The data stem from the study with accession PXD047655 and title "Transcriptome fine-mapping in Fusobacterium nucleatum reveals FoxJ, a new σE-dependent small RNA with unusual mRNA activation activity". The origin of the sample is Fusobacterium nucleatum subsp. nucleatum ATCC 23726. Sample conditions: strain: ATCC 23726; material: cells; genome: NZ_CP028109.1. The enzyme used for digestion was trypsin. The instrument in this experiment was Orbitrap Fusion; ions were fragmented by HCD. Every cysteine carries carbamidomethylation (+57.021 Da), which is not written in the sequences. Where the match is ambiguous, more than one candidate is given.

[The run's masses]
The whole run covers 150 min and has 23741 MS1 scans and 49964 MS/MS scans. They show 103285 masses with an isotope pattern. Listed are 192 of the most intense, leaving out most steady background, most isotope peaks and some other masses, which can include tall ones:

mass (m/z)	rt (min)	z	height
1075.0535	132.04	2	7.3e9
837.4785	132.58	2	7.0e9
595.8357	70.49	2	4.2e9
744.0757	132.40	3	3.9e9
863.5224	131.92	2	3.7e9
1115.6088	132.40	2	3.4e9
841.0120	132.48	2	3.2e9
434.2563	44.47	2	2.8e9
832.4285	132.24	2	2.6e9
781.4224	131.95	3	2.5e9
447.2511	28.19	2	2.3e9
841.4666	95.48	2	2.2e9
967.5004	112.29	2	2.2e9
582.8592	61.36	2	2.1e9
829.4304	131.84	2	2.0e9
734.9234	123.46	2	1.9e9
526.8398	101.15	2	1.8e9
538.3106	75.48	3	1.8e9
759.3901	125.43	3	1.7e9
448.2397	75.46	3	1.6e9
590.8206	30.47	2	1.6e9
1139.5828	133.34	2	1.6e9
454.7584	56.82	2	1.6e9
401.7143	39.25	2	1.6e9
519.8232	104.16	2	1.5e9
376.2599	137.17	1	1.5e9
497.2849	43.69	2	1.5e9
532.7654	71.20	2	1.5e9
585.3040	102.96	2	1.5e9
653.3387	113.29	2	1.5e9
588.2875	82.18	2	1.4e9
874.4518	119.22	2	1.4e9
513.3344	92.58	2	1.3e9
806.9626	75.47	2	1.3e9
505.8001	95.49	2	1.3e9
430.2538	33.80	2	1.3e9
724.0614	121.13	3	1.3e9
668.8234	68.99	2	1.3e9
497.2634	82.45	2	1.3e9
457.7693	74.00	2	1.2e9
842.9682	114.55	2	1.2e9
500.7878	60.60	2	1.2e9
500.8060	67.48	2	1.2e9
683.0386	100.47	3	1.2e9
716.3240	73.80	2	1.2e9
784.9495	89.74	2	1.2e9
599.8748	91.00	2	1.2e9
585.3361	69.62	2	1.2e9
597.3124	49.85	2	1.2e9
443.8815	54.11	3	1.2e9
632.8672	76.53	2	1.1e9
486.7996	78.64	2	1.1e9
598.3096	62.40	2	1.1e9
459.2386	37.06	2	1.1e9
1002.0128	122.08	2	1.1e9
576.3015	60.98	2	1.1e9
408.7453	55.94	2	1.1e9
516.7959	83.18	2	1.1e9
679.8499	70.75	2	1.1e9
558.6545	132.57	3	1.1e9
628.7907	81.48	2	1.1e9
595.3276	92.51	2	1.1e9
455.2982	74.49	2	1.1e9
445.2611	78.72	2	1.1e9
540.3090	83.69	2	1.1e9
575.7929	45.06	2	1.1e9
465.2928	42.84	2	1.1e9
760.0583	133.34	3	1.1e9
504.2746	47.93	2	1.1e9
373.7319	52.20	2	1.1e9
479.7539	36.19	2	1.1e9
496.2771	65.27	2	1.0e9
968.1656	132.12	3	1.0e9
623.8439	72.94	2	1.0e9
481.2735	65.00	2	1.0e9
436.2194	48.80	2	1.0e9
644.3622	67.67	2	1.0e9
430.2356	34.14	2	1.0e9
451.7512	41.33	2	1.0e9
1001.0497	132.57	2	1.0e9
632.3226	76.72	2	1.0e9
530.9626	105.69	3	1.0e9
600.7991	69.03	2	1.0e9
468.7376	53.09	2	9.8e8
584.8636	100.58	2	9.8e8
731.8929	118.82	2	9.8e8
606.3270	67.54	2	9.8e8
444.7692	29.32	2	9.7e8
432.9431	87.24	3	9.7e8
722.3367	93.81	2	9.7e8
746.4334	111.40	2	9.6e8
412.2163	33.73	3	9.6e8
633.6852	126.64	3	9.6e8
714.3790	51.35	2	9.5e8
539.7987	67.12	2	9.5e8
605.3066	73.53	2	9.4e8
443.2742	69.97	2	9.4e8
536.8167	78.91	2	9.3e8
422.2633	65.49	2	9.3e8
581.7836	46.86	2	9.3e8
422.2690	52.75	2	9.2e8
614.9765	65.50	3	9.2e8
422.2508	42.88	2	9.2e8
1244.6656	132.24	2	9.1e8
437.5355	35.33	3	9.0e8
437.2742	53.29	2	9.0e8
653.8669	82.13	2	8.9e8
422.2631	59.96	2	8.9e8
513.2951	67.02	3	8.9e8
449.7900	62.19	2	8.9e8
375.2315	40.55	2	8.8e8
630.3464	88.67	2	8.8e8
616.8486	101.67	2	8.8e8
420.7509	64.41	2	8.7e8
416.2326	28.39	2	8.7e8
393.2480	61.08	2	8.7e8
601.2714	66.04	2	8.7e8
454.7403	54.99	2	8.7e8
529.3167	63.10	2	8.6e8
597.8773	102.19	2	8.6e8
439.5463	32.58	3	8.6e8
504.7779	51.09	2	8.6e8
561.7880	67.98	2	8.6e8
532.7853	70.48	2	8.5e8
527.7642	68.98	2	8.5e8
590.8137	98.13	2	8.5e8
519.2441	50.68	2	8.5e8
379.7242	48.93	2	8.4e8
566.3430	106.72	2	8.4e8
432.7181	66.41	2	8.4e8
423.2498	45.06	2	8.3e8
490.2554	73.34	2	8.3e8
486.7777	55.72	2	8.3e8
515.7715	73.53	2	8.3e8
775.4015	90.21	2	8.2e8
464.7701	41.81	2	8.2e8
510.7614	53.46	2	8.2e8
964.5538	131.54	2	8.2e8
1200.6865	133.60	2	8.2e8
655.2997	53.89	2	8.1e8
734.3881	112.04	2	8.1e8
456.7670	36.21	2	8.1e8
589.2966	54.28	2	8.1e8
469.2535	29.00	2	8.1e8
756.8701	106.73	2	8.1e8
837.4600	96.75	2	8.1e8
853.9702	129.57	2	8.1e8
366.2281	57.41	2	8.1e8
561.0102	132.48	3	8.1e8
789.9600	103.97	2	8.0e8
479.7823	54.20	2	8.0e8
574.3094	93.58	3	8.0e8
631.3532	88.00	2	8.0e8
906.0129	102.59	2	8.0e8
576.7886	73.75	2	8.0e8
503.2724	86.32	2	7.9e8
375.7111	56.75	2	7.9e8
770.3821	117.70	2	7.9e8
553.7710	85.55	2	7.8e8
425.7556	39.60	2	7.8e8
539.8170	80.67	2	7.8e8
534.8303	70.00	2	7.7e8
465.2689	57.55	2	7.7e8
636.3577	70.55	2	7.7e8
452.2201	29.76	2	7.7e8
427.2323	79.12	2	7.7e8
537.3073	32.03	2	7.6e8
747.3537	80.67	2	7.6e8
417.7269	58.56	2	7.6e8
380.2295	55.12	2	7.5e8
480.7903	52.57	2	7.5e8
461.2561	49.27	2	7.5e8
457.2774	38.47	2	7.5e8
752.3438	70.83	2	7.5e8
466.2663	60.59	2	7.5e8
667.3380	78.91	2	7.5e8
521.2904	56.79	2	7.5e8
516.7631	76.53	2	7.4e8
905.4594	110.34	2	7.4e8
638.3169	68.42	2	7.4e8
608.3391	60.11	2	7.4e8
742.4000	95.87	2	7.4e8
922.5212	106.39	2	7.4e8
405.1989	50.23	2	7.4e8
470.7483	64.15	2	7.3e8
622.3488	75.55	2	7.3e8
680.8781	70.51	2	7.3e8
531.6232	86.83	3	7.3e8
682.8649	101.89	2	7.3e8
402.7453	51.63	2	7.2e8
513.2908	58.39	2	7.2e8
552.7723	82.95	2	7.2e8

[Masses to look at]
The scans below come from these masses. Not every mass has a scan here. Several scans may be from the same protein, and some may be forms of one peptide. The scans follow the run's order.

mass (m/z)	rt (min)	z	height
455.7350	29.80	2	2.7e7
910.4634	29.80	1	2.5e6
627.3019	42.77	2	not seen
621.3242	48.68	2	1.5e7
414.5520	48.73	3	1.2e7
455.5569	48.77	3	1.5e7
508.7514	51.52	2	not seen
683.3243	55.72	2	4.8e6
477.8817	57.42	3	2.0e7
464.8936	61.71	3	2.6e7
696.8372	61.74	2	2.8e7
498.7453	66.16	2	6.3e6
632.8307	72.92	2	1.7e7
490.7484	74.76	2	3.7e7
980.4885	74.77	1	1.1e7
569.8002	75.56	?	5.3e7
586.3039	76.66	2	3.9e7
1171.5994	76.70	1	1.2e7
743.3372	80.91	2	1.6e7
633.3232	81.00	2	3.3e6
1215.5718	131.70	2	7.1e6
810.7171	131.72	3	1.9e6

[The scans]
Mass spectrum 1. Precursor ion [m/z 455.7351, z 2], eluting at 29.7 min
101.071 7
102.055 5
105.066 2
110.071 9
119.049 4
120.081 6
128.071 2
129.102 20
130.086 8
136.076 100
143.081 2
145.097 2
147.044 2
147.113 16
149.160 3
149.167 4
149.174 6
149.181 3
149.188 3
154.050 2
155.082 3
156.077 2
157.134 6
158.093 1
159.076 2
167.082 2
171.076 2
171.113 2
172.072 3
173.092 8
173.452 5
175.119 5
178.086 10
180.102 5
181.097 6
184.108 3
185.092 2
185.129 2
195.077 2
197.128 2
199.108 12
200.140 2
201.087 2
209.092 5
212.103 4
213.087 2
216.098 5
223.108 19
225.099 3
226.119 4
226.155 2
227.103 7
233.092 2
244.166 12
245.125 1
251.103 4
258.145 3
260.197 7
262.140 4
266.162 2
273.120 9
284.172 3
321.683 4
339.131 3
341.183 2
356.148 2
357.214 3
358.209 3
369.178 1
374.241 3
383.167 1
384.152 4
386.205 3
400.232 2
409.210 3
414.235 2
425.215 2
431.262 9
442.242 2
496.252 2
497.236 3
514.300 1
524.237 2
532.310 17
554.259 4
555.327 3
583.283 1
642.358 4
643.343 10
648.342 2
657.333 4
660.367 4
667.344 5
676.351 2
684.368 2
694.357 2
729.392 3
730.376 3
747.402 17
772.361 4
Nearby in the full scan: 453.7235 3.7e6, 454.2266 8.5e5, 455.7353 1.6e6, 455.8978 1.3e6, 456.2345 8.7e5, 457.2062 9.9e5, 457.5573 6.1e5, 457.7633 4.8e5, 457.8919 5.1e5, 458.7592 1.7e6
Ion assignments: 136.076 Y immonium, 129.102 y1-H2O, 223.108 a2, 532.310 y5, 747.402 y7, 147.113 y1, 643.343 y6-NH3, 431.262 y4, 273.120 int. TGN, 130.086 y1-NH3, 101.071 Q immonium, 260.197 y2, 216.098 int. SQ, 251.103 b2, 660.367 y6, 642.358 y6-H2O, 321.683 y6-H2O 2+, 729.392 y7-H2O, 374.241 y3, 258.145 y5-NH3 2+, 386.205 int. TGNL, 172.072 int. GN, 357.214 y3-NH3, 730.376 y7-NH3, 414.235 y4-NH3, 233.092 b2-H2O, 159.076 int. TG, 514.300 y5-H2O
Candidate peptides:
- YSQTGNLK, probability 99%

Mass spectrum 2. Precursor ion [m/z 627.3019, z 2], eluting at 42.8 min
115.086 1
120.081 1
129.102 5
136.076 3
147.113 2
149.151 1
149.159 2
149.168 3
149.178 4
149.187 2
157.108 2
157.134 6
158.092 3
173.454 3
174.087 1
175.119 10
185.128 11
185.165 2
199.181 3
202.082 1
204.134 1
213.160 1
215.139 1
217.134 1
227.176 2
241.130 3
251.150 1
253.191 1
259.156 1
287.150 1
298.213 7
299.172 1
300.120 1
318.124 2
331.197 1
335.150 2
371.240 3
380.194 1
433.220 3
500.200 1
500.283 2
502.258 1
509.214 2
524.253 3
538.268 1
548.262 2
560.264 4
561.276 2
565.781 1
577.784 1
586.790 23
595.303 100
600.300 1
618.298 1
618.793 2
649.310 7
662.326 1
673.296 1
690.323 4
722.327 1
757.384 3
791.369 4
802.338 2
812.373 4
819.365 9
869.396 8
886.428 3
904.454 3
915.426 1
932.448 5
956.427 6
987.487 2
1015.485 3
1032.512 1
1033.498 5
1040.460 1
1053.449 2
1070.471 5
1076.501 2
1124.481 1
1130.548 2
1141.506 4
Ion assignments: 595.303 precursor-CH4SO 2+, 175.119 y1, 819.365 b6, 932.448 b7, 1033.498 y8-CH4SO, 791.369 a6, 690.323 b5, 371.240 y3-CH4SO, 433.220 b3, 1015.485 b8-CH4SO, 904.454 a7, 886.428 y7-CH4SO, 158.092 y1-NH3, 757.384 y6-CH4SO, 500.283 y4-CH4SO, 802.338 b6-NH3, 561.276 b4, 618.793 precursor-NH3 2+, 157.108 y1-H2O, 662.326 a5, 673.296 b5-NH3, 618.298 precursor-H2O 2+, 915.426 b7-NH3, 120.081 F immonium, 287.150 b2-NH3
Candidate peptides:
- RFEQEELM[Oxidation]R, probability 90%

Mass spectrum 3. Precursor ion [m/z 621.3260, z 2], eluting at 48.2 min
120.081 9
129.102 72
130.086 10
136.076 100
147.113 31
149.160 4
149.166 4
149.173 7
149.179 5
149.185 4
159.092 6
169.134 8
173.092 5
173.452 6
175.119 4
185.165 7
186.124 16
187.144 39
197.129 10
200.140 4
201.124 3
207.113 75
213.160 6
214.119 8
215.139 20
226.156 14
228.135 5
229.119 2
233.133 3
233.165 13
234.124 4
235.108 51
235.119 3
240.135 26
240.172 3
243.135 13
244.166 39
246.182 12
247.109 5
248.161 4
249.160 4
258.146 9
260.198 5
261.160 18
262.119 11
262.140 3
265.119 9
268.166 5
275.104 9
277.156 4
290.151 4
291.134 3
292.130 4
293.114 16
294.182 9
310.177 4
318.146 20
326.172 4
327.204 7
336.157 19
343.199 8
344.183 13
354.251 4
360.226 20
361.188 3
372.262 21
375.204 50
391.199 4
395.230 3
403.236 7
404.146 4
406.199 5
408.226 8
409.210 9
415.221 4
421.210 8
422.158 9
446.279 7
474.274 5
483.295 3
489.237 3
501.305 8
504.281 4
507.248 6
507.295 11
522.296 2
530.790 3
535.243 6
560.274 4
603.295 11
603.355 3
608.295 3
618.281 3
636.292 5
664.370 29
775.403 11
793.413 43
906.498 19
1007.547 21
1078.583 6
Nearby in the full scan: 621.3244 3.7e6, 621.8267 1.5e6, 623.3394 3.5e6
Ion assignments: 136.076 Y immonium, 207.113 a2, 129.102 y1-H2O, 235.108 b2, 793.413 y6, 187.144 int. TL-CO, 244.166 y2, 147.113 y1, 664.370 y5, 240.135 int. EK-H2O, 1007.547 y8, 372.262 y3, 215.139 int. TL, 318.146 b3-H2O, 336.157 b3, 906.498 y7, 293.114 int. EY, 226.156 y2-H2O, 344.183 int. TLE, 243.135 int. LE, 775.403 y6-H2O, 197.129 int. TL-H2O, 130.086 y1-NH3, 258.146 int. EK, 265.119 int. EY-CO, 275.104 int. EY-H2O, 422.158 int. EYE, 421.210 int. YEK, 501.305 y4, 507.248 int. TLEY, 1078.583 y9, 535.243 int. LEYE, 406.199 int. LEY, 173.092 int. AT, 354.251 y3-H2O, 404.146 int. EYE-H2O, 560.274 b5-H2O, 504.281 y8 2+, 415.221 int. ATLE, 326.172 int. TLE-H2O, 483.295 y4-H2O, 530.790 y9-H2O 2+
Candidate peptides:
- YATLEYEKPK, probability 99%

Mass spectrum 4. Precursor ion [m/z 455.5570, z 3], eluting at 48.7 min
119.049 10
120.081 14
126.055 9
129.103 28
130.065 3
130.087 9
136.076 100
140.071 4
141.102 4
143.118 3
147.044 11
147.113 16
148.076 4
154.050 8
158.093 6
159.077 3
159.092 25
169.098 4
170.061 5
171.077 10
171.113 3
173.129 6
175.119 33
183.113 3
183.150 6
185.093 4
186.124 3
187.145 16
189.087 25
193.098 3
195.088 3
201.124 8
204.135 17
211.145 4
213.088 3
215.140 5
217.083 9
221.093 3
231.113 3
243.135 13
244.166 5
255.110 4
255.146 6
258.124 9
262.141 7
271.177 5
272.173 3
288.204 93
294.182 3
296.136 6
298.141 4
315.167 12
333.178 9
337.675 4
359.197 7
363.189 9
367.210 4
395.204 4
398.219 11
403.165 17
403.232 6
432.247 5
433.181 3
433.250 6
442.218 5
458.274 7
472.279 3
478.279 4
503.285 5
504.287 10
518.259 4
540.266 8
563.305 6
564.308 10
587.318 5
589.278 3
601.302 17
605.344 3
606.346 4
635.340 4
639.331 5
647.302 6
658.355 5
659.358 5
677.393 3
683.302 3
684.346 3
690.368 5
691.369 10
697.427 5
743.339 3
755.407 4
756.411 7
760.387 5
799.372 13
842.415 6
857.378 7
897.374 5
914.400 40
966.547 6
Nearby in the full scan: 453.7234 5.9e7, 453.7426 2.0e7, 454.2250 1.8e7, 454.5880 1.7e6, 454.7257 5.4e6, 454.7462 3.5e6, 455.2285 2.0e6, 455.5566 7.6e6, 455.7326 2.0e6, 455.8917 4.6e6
Ion assignments: 136.076 Y immonium, 288.204 y2, 175.119 y1, 601.302 y10 2+, 647.302 y5, 158.093 y1-NH3, 403.232 y3, 271.177 y2-NH3, 442.218 int. GNNR, 760.387 y6, 518.259 y4, 193.098 a2, 221.093 b2
Candidate peptides:
- YGNNRIEDDIR, probability 99%

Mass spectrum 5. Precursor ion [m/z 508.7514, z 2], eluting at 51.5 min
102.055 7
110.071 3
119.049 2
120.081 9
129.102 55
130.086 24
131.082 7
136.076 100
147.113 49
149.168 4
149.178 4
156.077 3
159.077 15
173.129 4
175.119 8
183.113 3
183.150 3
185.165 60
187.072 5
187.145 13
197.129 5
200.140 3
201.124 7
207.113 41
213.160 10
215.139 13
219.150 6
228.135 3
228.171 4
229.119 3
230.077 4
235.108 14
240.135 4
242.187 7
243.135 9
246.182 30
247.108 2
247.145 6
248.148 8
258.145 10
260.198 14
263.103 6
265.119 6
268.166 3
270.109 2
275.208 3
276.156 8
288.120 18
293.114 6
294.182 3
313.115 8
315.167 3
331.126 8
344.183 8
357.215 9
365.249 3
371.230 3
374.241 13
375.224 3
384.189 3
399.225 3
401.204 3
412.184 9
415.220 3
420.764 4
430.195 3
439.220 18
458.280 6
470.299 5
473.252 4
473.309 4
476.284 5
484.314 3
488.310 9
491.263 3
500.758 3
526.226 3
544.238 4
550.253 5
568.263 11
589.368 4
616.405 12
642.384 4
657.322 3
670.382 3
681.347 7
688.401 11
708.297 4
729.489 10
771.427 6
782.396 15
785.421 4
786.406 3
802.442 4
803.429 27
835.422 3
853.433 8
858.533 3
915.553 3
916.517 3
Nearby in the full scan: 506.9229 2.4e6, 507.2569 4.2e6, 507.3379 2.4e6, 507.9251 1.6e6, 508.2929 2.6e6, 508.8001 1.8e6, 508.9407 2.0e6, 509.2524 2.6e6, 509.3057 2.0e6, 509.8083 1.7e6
Against scan 3, the neutral mass is about 225.15 Da lighter. The peaks in common include scan 3's b2 and y1. Moved by the same mass: scan 3's y4 to 276.156 (y2 here), y5 to 439.220 (y3 here), y6 to 568.263 (y4 here), y7 to 681.347 (y5 here), y8 to 782.396 (y6 here).
Ion assignments: 136.076 Y immonium, 129.102 y1-H2O, 147.113 y1, 207.113 a2, 130.086 y1-NH3, 439.220 y3, 782.396 y6, 235.108 b2, 568.263 y4, 258.145 y2-H2O, 853.433 y7, 344.183 int. TLE, 276.156 y2, 681.347 y5, 102.055 E immonium, 550.253 y4-H2O, 835.422 y7-H2O, 415.220 int. ATLE
Candidate peptides:
- YATLEYEK, probability 99%

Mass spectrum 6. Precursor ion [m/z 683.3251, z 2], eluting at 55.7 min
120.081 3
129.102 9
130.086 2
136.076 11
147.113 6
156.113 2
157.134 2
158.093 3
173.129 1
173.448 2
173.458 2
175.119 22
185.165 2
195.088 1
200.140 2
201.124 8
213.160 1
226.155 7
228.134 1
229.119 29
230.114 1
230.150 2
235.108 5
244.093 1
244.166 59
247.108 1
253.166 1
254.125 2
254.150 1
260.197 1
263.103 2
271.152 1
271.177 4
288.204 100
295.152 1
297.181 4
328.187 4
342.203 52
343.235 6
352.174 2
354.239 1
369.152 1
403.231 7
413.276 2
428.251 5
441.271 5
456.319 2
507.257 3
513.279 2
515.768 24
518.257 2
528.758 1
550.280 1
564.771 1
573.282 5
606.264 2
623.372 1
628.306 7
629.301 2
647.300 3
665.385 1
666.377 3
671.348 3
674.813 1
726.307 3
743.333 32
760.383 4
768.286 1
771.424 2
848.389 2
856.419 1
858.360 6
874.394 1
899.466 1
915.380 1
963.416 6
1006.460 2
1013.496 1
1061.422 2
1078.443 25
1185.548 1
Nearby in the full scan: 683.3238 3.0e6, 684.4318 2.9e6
Against scan 4, this peptide measures about 0.99 Da heavier. Recurring here: that scan's y1, y2, y3, y4, y5 and y6.
Ion assignments: 288.204 y2, 229.119 int. DI, 1078.443 b9, 515.768 y8 2+, 175.119 y1, 136.076 Y immonium, 201.124 int. DI-CO, 403.231 y3, 963.416 b8, 573.282 y9 2+, 271.177 y2-NH3, 760.383 y6, 647.300 y5, 158.093 y1-NH3, 507.257 y8-NH3 2+, 518.257 y4, 513.279 int. NRIE, 606.264 b5, 848.389 b7, 1061.422 b9-NH3, 1185.548 y10-NH3, 271.152 int. NR, 899.466 y7-NH3, 1013.496 y8-NH3, 674.813 precursor-NH3 2+, 564.771 y9-NH3 2+
Candidate peptides:
- YGN[Deamidated]NRIEDDIR, probability 98%

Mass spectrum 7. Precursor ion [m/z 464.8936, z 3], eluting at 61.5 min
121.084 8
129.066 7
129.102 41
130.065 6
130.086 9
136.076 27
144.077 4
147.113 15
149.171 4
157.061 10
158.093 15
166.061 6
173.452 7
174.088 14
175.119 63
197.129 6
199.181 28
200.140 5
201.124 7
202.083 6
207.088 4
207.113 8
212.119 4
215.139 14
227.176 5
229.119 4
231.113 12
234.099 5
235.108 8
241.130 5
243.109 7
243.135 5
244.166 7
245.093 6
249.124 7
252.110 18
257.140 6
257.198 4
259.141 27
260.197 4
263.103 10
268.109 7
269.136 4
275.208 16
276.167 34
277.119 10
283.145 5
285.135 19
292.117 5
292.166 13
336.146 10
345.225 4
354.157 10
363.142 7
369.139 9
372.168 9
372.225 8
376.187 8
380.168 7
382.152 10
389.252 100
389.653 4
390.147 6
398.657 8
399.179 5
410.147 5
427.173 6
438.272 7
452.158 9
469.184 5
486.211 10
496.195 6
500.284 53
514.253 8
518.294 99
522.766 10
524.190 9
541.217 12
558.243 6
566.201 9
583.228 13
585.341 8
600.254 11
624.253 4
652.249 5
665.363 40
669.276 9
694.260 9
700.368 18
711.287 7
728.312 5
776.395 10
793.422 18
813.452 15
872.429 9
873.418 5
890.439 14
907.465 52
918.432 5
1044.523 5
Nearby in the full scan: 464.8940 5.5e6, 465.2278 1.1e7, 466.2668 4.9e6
Ion assignments: 389.252 y3, 518.294 y4, 175.119 y1, 500.284 y4-H2O, 907.465 y7, 665.363 y5, 276.167 y2, 259.141 y2-NH3, 285.135 int. FH, 793.422 y6, 252.110 int. HN, 158.093 y1-NH3, 215.139 int. LT, 890.439 y7-NH3, 174.088 a2, 583.228 b5-NH3, 600.254 b5, 522.766 y8 2+, 776.395 y6-NH3, 354.157 int. SFH-H2O, 486.211 b4, 277.119 int. FE, 372.168 int. SFH, 207.113 int. SF-CO, 372.225 y3-NH3, 514.253 y8-NH3 2+, 235.108 int. SF, 711.287 b6-NH3, 243.109 int. NQ, 249.124 int. FE-CO, 380.168 int. HNQ, 202.083 b2, 197.129 int. LT-H2O, 257.140 int. FH-CO, 243.135 int. EL, 1044.523 y8, 469.184 b4-NH3, 399.179 int. FHN, 728.312 b6, 292.117 b5-NH3 2+
Candidate peptides:
- NSFHNQFELTR, probability 99%

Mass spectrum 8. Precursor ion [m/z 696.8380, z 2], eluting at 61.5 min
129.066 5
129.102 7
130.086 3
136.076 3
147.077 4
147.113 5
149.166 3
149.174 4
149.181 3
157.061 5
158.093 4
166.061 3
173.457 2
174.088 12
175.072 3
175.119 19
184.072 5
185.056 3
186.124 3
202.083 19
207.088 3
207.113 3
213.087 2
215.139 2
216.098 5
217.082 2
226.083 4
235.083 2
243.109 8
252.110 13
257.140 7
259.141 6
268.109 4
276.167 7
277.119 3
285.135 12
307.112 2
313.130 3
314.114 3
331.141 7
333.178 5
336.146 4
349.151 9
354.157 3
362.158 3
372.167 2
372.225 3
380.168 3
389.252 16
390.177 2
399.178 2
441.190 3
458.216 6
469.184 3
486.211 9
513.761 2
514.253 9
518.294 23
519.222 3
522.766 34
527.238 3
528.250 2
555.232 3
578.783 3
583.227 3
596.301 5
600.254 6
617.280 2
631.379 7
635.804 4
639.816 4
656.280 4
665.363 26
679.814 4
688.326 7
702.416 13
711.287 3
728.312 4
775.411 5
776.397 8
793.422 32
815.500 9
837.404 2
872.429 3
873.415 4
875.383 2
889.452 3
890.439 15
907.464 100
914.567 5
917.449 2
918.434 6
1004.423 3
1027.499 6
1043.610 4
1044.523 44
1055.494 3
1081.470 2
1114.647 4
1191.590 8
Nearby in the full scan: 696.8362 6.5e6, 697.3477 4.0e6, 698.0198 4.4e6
Same neutral mass as scan 7, at another charge and at about the same time. Shared peaks include that scan's y2, y3, y4, y5, y6, y7, y8 and y8 2+.
Ion assignments: 907.464 y7, 1044.523 y8, 522.766 y8 2+, 793.422 y6, 665.363 y5, 518.294 y4, 175.119 y1, 202.083 b2, 389.252 y3, 890.439 y7-NH3, 252.110 int. HN, 285.135 int. FH, 174.088 a2, 486.211 b4, 514.253 y8-NH3 2+, 349.151 b3, 1191.590 y9, 243.109 int. NQ, 776.397 y6-NH3, 331.141 b3-H2O, 688.326 precursor-NH3 2+, 276.167 y2, 257.140 int. FH-CO, 1027.499 y8-NH3, 259.141 y2-NH3, 458.216 a4, 600.254 b5, 596.301 y9 2+, 775.411 y6-H2O, 184.072 b2-H2O, 639.816 y10 2+, 728.312 b6, 158.093 y1-NH3, 519.222 int. NQFE, 354.157 int. SFH-H2O, 372.225 y3-NH3, 469.184 b4-NH3, 380.168 int. HNQ, 185.056 b2-NH3, 527.238 int. FHNQ, 277.119 int. FE, 1004.423 b8, 889.452 y7-H2O, 583.227 b5-NH3, 711.287 b6-NH3, 390.177 int. NQF, 372.167 int. SFH, 215.139 int. LT, 399.178 int. FHN, 513.761 y8-H2O 2+, 875.383 b7
Candidate peptides:
- NSFHNQFELTR, probability 99%

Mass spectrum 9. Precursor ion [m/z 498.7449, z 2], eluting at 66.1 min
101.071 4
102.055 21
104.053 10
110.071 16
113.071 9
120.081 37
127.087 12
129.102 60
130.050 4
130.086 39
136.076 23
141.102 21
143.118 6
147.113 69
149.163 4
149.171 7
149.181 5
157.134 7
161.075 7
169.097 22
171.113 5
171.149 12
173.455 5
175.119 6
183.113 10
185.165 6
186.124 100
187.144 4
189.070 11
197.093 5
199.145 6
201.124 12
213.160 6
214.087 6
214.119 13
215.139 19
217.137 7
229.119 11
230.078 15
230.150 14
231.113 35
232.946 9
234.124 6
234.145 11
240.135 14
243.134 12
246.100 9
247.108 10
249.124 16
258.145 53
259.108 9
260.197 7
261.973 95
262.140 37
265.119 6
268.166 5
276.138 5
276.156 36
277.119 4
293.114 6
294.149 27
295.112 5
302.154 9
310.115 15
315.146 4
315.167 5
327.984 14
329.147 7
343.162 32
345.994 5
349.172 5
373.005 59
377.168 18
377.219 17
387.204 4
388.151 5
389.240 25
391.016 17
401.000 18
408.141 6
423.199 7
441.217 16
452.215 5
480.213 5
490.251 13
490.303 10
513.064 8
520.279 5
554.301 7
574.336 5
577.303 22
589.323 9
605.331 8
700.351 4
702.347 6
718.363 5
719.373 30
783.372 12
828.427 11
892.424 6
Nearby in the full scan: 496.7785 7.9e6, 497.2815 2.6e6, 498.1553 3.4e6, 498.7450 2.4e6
Ion assignments: 186.124 a2, 147.113 y1, 129.102 y1-H2O, 130.086 y1-NH3, 120.081 F immonium, 343.162 int. NDL, 719.373 y6-CH4SO, 294.149 y2, 377.219 y3-CH4SO, 441.217 y3, 230.150 y2-CH4SO, 214.119 b2, 783.372 y6, 104.053 M immonium, 490.303 y4-CH4SO, 605.331 y5-CH4SO, 554.301 y4, 329.147 int. VND, 197.093 b2-NH3, 276.138 y2-H2O, 277.119 y2-NH3
Candidate peptides:
- NVNDLFM[Oxidation]K, probability 99%

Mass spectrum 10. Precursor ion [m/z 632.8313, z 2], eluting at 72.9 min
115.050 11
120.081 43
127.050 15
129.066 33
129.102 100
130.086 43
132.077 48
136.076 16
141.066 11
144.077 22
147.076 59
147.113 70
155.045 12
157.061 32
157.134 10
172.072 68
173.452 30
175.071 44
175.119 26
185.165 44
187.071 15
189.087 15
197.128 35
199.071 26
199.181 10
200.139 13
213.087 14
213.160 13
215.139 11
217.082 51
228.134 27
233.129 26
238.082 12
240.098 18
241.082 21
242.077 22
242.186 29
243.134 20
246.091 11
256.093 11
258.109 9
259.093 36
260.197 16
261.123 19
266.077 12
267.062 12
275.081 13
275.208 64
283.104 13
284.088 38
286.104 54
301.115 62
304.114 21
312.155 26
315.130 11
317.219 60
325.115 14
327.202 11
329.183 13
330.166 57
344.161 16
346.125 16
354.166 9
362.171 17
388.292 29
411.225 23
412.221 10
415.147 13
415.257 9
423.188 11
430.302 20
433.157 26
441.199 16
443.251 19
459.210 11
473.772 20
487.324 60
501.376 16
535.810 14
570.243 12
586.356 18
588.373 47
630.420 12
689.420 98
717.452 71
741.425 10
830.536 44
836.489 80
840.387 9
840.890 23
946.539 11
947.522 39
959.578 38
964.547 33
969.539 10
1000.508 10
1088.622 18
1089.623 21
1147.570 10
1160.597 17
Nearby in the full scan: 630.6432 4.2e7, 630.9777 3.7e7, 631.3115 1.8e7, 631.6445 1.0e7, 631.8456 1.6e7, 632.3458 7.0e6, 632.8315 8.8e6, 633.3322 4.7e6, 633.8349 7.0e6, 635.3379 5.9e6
Ion assignments: 129.102 y1-H2O, 689.420 y7, 836.489 y8, 147.113 y1, 172.072 b2, 301.115 b3, 487.324 y5, 317.219 y3, 588.373 y6, 130.086 y1-NH3, 120.081 F immonium, 947.522 y9-NH3, 284.088 b3-NH3, 964.547 y9, 242.186 y2-H2O, 228.134 int. GLG, 144.077 a2, 473.772 y9-H2O 2+, 430.302 y4, 260.197 y2, 329.183 int. TGLG, 283.104 b3-H2O, 155.045 b2-NH3, 946.539 y9-H2O, 315.130 int. GEQ
Candidate peptides:
- NGEQFTTGLGIK, probability 99%
Likely co-fragmented peptide: SSEELSELLKK [z=2] - 175.071 b2, 275.208 y2, 304.114 b3, 388.292 y3, 433.157 b4, 501.376 y4, 630.420 y5, 717.452 y6, 830.536 y7, 959.578 y8, 1088.622 y9

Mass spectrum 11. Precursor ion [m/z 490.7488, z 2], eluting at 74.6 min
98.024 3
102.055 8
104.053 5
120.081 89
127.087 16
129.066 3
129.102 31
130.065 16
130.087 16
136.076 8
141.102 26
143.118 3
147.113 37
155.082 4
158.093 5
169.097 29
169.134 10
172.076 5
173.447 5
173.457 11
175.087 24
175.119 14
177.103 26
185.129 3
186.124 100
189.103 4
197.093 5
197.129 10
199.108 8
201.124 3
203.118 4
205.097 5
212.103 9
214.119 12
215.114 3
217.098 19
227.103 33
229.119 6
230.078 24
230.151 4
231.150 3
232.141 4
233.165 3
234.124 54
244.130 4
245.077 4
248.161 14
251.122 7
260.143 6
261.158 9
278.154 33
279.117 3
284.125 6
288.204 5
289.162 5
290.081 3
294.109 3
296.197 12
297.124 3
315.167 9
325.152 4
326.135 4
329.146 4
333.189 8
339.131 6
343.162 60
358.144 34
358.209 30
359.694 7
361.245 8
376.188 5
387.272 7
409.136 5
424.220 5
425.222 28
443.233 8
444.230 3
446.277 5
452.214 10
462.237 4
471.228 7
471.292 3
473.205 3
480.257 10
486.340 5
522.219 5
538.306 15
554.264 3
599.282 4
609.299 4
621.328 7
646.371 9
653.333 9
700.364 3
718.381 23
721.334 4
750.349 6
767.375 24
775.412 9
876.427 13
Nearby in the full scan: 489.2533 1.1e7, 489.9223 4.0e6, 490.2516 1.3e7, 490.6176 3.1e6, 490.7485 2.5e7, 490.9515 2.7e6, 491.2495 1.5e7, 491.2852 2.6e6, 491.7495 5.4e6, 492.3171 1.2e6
Compared with scan 9, the neutral mass is about 15.99 Da lighter. Shared peaks include that scan's b2 and y1. Shifted by that mass: that scan's y2 to 278.154, y3 to 425.222, y4 to 538.306, y6 to 767.375.
Ion assignments: 186.124 a2, 120.081 F immonium, 343.162 int. NDL, 147.113 y1, 278.154 y2, 129.102 y1-H2O, 425.222 y3, 767.375 y6, 130.087 y1-NH3, 538.306 y4, 214.119 b2, 653.333 y5, 750.349 y6-NH3, 260.143 y2-H2O, 197.093 b2-NH3, 376.188 int. DLF, 104.053 M immonium, 329.146 int. VND
Candidate peptides:
- NVNDLFMK, probability 99%
Likely co-fragmented peptide: KLGFPGEQEFTGR [z=3] - 175.119 y1, 232.141 y2, 333.189 y3, 446.277 b4, 480.257 y4, 609.299 y5

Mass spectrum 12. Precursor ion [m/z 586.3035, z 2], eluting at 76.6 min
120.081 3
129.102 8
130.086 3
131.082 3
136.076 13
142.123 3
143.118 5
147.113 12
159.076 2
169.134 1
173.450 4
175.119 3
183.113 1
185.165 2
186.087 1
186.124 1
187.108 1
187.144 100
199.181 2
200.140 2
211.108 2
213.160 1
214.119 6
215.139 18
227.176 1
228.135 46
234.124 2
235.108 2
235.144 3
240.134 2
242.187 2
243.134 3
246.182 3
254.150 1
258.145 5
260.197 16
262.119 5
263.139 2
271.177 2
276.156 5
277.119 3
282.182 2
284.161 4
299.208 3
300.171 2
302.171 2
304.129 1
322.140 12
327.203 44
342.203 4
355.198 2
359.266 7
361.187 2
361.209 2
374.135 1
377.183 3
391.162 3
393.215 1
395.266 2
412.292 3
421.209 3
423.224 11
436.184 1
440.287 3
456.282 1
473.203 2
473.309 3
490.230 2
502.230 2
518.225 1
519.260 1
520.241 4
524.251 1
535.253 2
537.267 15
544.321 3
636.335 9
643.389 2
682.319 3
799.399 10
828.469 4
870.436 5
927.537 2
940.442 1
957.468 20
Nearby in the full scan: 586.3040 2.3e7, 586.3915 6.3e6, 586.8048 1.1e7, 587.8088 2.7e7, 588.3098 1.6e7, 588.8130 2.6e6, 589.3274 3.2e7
Ion assignments: 187.144 a2, 957.468 y8, 215.139 b2, 537.267 y4, 136.076 Y immonium, 147.113 y1, 322.140 int. SAY, 423.224 y3, 799.399 y6, 636.335 y5, 129.102 y1-H2O, 214.119 int. VN, 870.436 y7, 258.145 y2-H2O, 276.156 y2, 262.119 int. NF, 284.161 b3-H2O, 520.241 y4-NH3, 421.209 int. SAYV, 277.119 int. FE, 130.086 y1-NH3, 131.082 int. SA-CO, 377.183 int. YVN, 391.162 int. NFE, 235.144 int. YV-CO, 120.081 F immonium, 234.124 int. NF-CO, 302.171 b3, 263.139 int. YV, 355.198 b4-H2O, 361.187 int. VNF, 159.076 int. SA, 490.230 int. VNFE, 235.108 int. AY, 940.442 y8-NH3, 186.124 int. VN-CO, 524.251 int. YVNF, 304.129 int. SAY-H2O, 519.260 y4-H2O
Candidate peptides:
- TLSAYVNFEK, probability 99%
Likely co-fragmented peptide: ELVGQVAANIR [z=2] - 175.119 y1, 243.134 b2, 342.203 b3, 544.321 y5, 643.389 y6, 828.469 y8, 927.537 y9

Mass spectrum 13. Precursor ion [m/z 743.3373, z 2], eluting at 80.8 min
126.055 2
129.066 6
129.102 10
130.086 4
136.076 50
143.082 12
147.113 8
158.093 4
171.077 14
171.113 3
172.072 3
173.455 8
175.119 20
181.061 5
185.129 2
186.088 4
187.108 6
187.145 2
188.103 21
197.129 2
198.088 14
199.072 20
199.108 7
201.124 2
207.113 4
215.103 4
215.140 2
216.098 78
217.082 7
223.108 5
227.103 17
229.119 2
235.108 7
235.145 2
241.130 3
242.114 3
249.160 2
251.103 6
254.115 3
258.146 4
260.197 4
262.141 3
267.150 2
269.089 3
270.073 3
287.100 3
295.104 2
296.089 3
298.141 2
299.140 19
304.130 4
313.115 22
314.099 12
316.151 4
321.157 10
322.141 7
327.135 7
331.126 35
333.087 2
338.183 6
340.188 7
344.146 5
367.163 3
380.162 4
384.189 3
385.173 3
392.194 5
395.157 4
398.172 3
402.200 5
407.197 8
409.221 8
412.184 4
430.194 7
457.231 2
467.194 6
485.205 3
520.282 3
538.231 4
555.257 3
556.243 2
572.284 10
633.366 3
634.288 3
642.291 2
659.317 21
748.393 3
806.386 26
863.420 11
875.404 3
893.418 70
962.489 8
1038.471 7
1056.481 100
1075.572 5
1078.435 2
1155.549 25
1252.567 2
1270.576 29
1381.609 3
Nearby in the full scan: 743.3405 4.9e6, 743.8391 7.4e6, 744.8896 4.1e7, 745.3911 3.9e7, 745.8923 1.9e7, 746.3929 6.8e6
Ion assignments: 1056.481 y8, 216.098 b2, 893.418 y7, 136.076 Y immonium, 331.126 b3, 1270.576 y10, 806.386 y6, 1155.549 y9, 313.115 b3-H2O, 659.317 y5, 188.103 a2, 199.072 b2-NH3, 175.119 y1, 198.088 b2-H2O, 314.099 b3-NH3, 321.157 y2-NH3, 572.284 y4, 409.221 y3, 1038.471 y8-H2O, 430.194 b4, 235.108 int. SF, 217.082 int. TD, 322.141 int. SFS, 338.183 y2, 187.108 int. DV-CO, 251.103 int. YS, 223.108 int. YS-CO, 402.200 a4, 392.194 y3-NH3, 158.093 y1-NH3, 380.162 int. YSF-H2O, 412.184 b4-H2O, 207.113 int. SF-CO, 215.103 int. DV, 304.130 int. SFS-H2O, 316.151 int. TDV, 555.257 y4-NH3, 875.404 y7-H2O, 485.205 int. YSFS, 398.172 int. YSF, 1252.567 y10-H2O, 642.291 y5-NH3, 298.141 int. TDV-H2O
Candidate peptides:
- NTDVYSFSYAYR, probability 99%

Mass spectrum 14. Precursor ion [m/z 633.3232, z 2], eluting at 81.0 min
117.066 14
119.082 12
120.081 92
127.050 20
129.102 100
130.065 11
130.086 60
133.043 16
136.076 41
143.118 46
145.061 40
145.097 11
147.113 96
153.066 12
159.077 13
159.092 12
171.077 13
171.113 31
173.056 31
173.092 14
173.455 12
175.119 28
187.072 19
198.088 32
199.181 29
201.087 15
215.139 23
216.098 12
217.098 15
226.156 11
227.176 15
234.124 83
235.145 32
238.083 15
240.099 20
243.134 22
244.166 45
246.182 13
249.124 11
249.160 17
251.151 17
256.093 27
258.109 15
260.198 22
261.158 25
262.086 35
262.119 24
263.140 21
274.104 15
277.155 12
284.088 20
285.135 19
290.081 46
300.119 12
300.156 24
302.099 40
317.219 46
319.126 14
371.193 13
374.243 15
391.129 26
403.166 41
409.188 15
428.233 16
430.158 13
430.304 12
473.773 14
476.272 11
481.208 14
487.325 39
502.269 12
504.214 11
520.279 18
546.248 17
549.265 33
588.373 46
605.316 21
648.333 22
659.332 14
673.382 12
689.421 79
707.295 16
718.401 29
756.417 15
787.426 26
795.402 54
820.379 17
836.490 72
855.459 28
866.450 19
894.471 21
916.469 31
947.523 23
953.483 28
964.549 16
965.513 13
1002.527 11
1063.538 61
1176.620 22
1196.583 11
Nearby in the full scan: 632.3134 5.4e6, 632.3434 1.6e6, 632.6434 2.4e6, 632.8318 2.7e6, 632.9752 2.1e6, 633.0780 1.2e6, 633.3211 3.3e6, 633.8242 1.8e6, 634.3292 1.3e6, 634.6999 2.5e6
Compared with scan 10, the neutral mass is about 0.98 Da heavier. Shared peaks include that scan's y2, y3, y4, y5, y6, y7, y8 and y9. Shifted by that mass: that scan's b2 to 173.056, b3 to 302.099.
Ion assignments: 129.102 y1-H2O, 147.113 y1, 120.081 F immonium, 689.421 y7, 836.490 y8, 130.086 y1-NH3, 317.219 y3, 588.373 y6, 145.061 a2, 302.099 b3, 487.325 y5, 173.056 b2, 947.523 y9-NH3, 260.198 y2, 284.088 b3-H2O, 964.549 y9, 274.104 a3, 473.773 y9-H2O 2+, 430.158 b4, 430.304 y4
Candidate peptides:
- N[Deamidated]GEQFTTGLGIK, probability 98%

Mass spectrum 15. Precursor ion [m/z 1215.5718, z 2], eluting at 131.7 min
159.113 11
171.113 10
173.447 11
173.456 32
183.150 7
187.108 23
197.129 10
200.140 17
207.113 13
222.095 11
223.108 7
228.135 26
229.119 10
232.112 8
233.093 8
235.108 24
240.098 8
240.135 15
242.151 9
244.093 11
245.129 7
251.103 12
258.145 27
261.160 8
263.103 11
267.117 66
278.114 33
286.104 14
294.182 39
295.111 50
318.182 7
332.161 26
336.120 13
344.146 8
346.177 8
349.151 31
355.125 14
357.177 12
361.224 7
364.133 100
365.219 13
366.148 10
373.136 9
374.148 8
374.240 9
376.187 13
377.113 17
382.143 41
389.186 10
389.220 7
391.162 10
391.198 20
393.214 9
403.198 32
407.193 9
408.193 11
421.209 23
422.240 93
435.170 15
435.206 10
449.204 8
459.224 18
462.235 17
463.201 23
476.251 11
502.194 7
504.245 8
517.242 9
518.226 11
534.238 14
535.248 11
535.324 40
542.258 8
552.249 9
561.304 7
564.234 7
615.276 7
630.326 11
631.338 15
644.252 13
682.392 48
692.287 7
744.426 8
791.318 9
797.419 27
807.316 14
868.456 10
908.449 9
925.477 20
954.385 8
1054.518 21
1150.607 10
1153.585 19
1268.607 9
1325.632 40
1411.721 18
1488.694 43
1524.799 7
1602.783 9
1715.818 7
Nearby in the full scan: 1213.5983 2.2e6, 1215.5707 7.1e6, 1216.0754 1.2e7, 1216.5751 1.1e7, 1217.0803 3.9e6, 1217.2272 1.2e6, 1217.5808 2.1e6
Ion assignments: 364.133 b3-H2O, 422.240 y4, 267.117 a2, 295.111 b2, 682.392 y6, 1488.694 y13, 382.143 b3, 535.324 y5, 1325.632 y12, 294.182 y2, 278.114 int. YN, 349.151 int. AYN, 258.145 int. SVA, 797.419 y7, 228.135 int. NI, 235.108 int. AY, 463.201 b4-H2O, 187.108 int. SV, 421.209 int. YSVA, 1054.518 y9, 925.477 y8, 391.198 int. YNI, 1153.585 y10, 462.235 int. AYNI, 200.140 int. NI-CO, 240.135 int. SVA-H2O, 534.238 b5-H2O, 355.125 int. EQD-H2O, 365.219 y3, 376.187 int. DFI, 336.120 int. YGD, 207.113 int. AY-CO, 357.177 int. VEQ, 251.103 int. YS, 244.093 int. QD, 159.113 int. SV-CO, 263.103 int. DF, 229.119 int. VE, 171.113 int. VA, 391.162 int. QDF, 373.136 int. EQD, 908.449 y8-NH3, 242.151 int. IGA, 552.249 b5, 1268.607 y11, 233.093 int. YS-H2O, 261.160 int. FI, 344.146 int. DVE, 504.245 int. QDFI, 449.204 int. IYGD, 389.220 int. FIGA, 1715.818 y15, 223.108 int. YS-CO, 318.182 int. FIG
Candidate peptides:
- MYSVAYNIYGDVEQDFIGAFK, probability 99%

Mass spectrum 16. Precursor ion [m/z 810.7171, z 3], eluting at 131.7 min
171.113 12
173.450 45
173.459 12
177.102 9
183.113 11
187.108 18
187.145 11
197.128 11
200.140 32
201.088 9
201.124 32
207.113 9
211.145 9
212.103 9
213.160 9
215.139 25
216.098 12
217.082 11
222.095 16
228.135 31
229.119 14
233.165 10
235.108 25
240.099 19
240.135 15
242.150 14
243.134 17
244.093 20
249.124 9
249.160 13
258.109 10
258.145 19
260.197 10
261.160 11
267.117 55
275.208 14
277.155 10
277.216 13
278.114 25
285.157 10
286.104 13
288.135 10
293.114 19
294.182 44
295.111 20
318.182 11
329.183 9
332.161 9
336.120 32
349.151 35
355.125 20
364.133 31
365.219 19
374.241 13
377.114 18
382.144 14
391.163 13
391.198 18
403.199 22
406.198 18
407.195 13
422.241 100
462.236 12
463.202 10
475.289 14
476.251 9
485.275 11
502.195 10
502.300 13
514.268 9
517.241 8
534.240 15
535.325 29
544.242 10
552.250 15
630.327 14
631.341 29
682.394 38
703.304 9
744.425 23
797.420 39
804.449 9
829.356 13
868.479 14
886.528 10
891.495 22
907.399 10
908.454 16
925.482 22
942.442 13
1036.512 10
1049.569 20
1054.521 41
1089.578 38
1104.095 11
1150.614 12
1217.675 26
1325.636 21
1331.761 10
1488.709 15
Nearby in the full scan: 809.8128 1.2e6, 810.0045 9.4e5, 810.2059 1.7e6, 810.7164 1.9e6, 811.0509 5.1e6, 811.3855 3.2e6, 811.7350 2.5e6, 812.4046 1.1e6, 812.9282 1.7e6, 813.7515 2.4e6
The same neutral mass as scan 15, in a different charge state and at about the same time. The peaks in common include scan 15's y4, y5, y6, y7, y8, y9, y12 and y13.
Ion assignments: 422.241 y4, 267.117 a2, 294.182 y2, 1054.521 y9, 797.420 y7, 682.394 y6, 349.151 int. AYN, 336.120 int. YGD, 364.133 b3-H2O, 535.325 y5, 925.482 y8, 1325.636 y12, 295.111 b2, 258.145 int. SVA, 365.219 y3, 391.198 int. YNI, 908.454 y8-NH3, 240.135 int. SVA-H2O, 552.250 b5, 1488.709 y13, 534.240 b5-H2O, 382.144 b3, 242.150 int. IGA, 942.442 b8, 829.356 b7, 391.163 int. QDF, 462.236 int. AYNI, 318.182 int. FIG, 183.113 y3 2+, 1036.512 y9-H2O, 463.202 b4-H2O, 277.155 y2-NH3
Candidate peptides:
- MYSVAYNIYGDVEQDFIGAFK, probability 99%

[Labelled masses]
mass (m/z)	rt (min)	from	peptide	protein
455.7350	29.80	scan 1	YSQTGNLK	Organic solvent tolerance protein OstA (D5RAL8)
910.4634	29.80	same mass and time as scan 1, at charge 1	YSQTGNLK	Organic solvent tolerance protein OstA (D5RAL8)
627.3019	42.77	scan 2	RFEQEELM[Oxidation]R	Organic solvent tolerance protein OstA (D5RAL8)
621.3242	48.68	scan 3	YATLEYEKPK	Organic solvent tolerance protein OstA (D5RAL8)
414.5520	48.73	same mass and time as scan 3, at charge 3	YATLEYEKPK	Organic solvent tolerance protein OstA (D5RAL8)
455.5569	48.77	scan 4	YGNNRIEDDIR	Organic solvent tolerance protein OstA (D5RAL8)
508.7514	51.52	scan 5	YATLEYEK	Organic solvent tolerance protein OstA (D5RAL8)
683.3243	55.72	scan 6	YGN[Deamidated]NRIEDDIR	Organic solvent tolerance protein OstA (D5RAL8)
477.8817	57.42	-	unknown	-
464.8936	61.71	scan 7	NSFHNQFELTR	Organic solvent tolerance protein OstA (D5RAL8)
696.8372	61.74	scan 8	NSFHNQFELTR	Organic solvent tolerance protein OstA (D5RAL8)
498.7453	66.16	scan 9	NVNDLFM[Oxidation]K	Organic solvent tolerance protein OstA (D5RAL8)
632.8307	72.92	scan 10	NGEQFTTGLGIK	Organic solvent tolerance protein OstA (D5RAL8)
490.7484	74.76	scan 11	NVNDLFMK	Organic solvent tolerance protein OstA (D5RAL8)
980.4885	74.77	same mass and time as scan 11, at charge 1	NVNDLFMK	Organic solvent tolerance protein OstA (D5RAL8)
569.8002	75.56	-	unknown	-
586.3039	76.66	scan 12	TLSAYVNFEK	Organic solvent tolerance protein OstA (D5RAL8)
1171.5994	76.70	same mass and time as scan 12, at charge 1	TLSAYVNFEK	Organic solvent tolerance protein OstA (D5RAL8)
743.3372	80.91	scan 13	NTDVYSFSYAYR	Organic solvent tolerance protein OstA (D5RAL8)
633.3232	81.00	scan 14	N[Deamidated]GEQFTTGLGIK	Organic solvent tolerance protein OstA (D5RAL8)
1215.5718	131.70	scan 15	MYSVAYNIYGDVEQDFIGAFK	Organic solvent tolerance protein OstA (D5RAL8)
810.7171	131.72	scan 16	MYSVAYNIYGDVEQDFIGAFK	Organic solvent tolerance protein OstA (D5RAL8)

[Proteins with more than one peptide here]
- Scans 1, 2, 3, 4, 5, 6, 7, 8, 9, 10, 11, 12, 13, 14, 15 and 16: 11 peptides of Organic solvent tolerance protein OstA (HMPREF0397_0253, D5RAL8). These scans cover residues 750-761, 787-794, 872-892, 896-918, 921-939, 958-968, 982-991 and 996-1003 of its 1168 residues.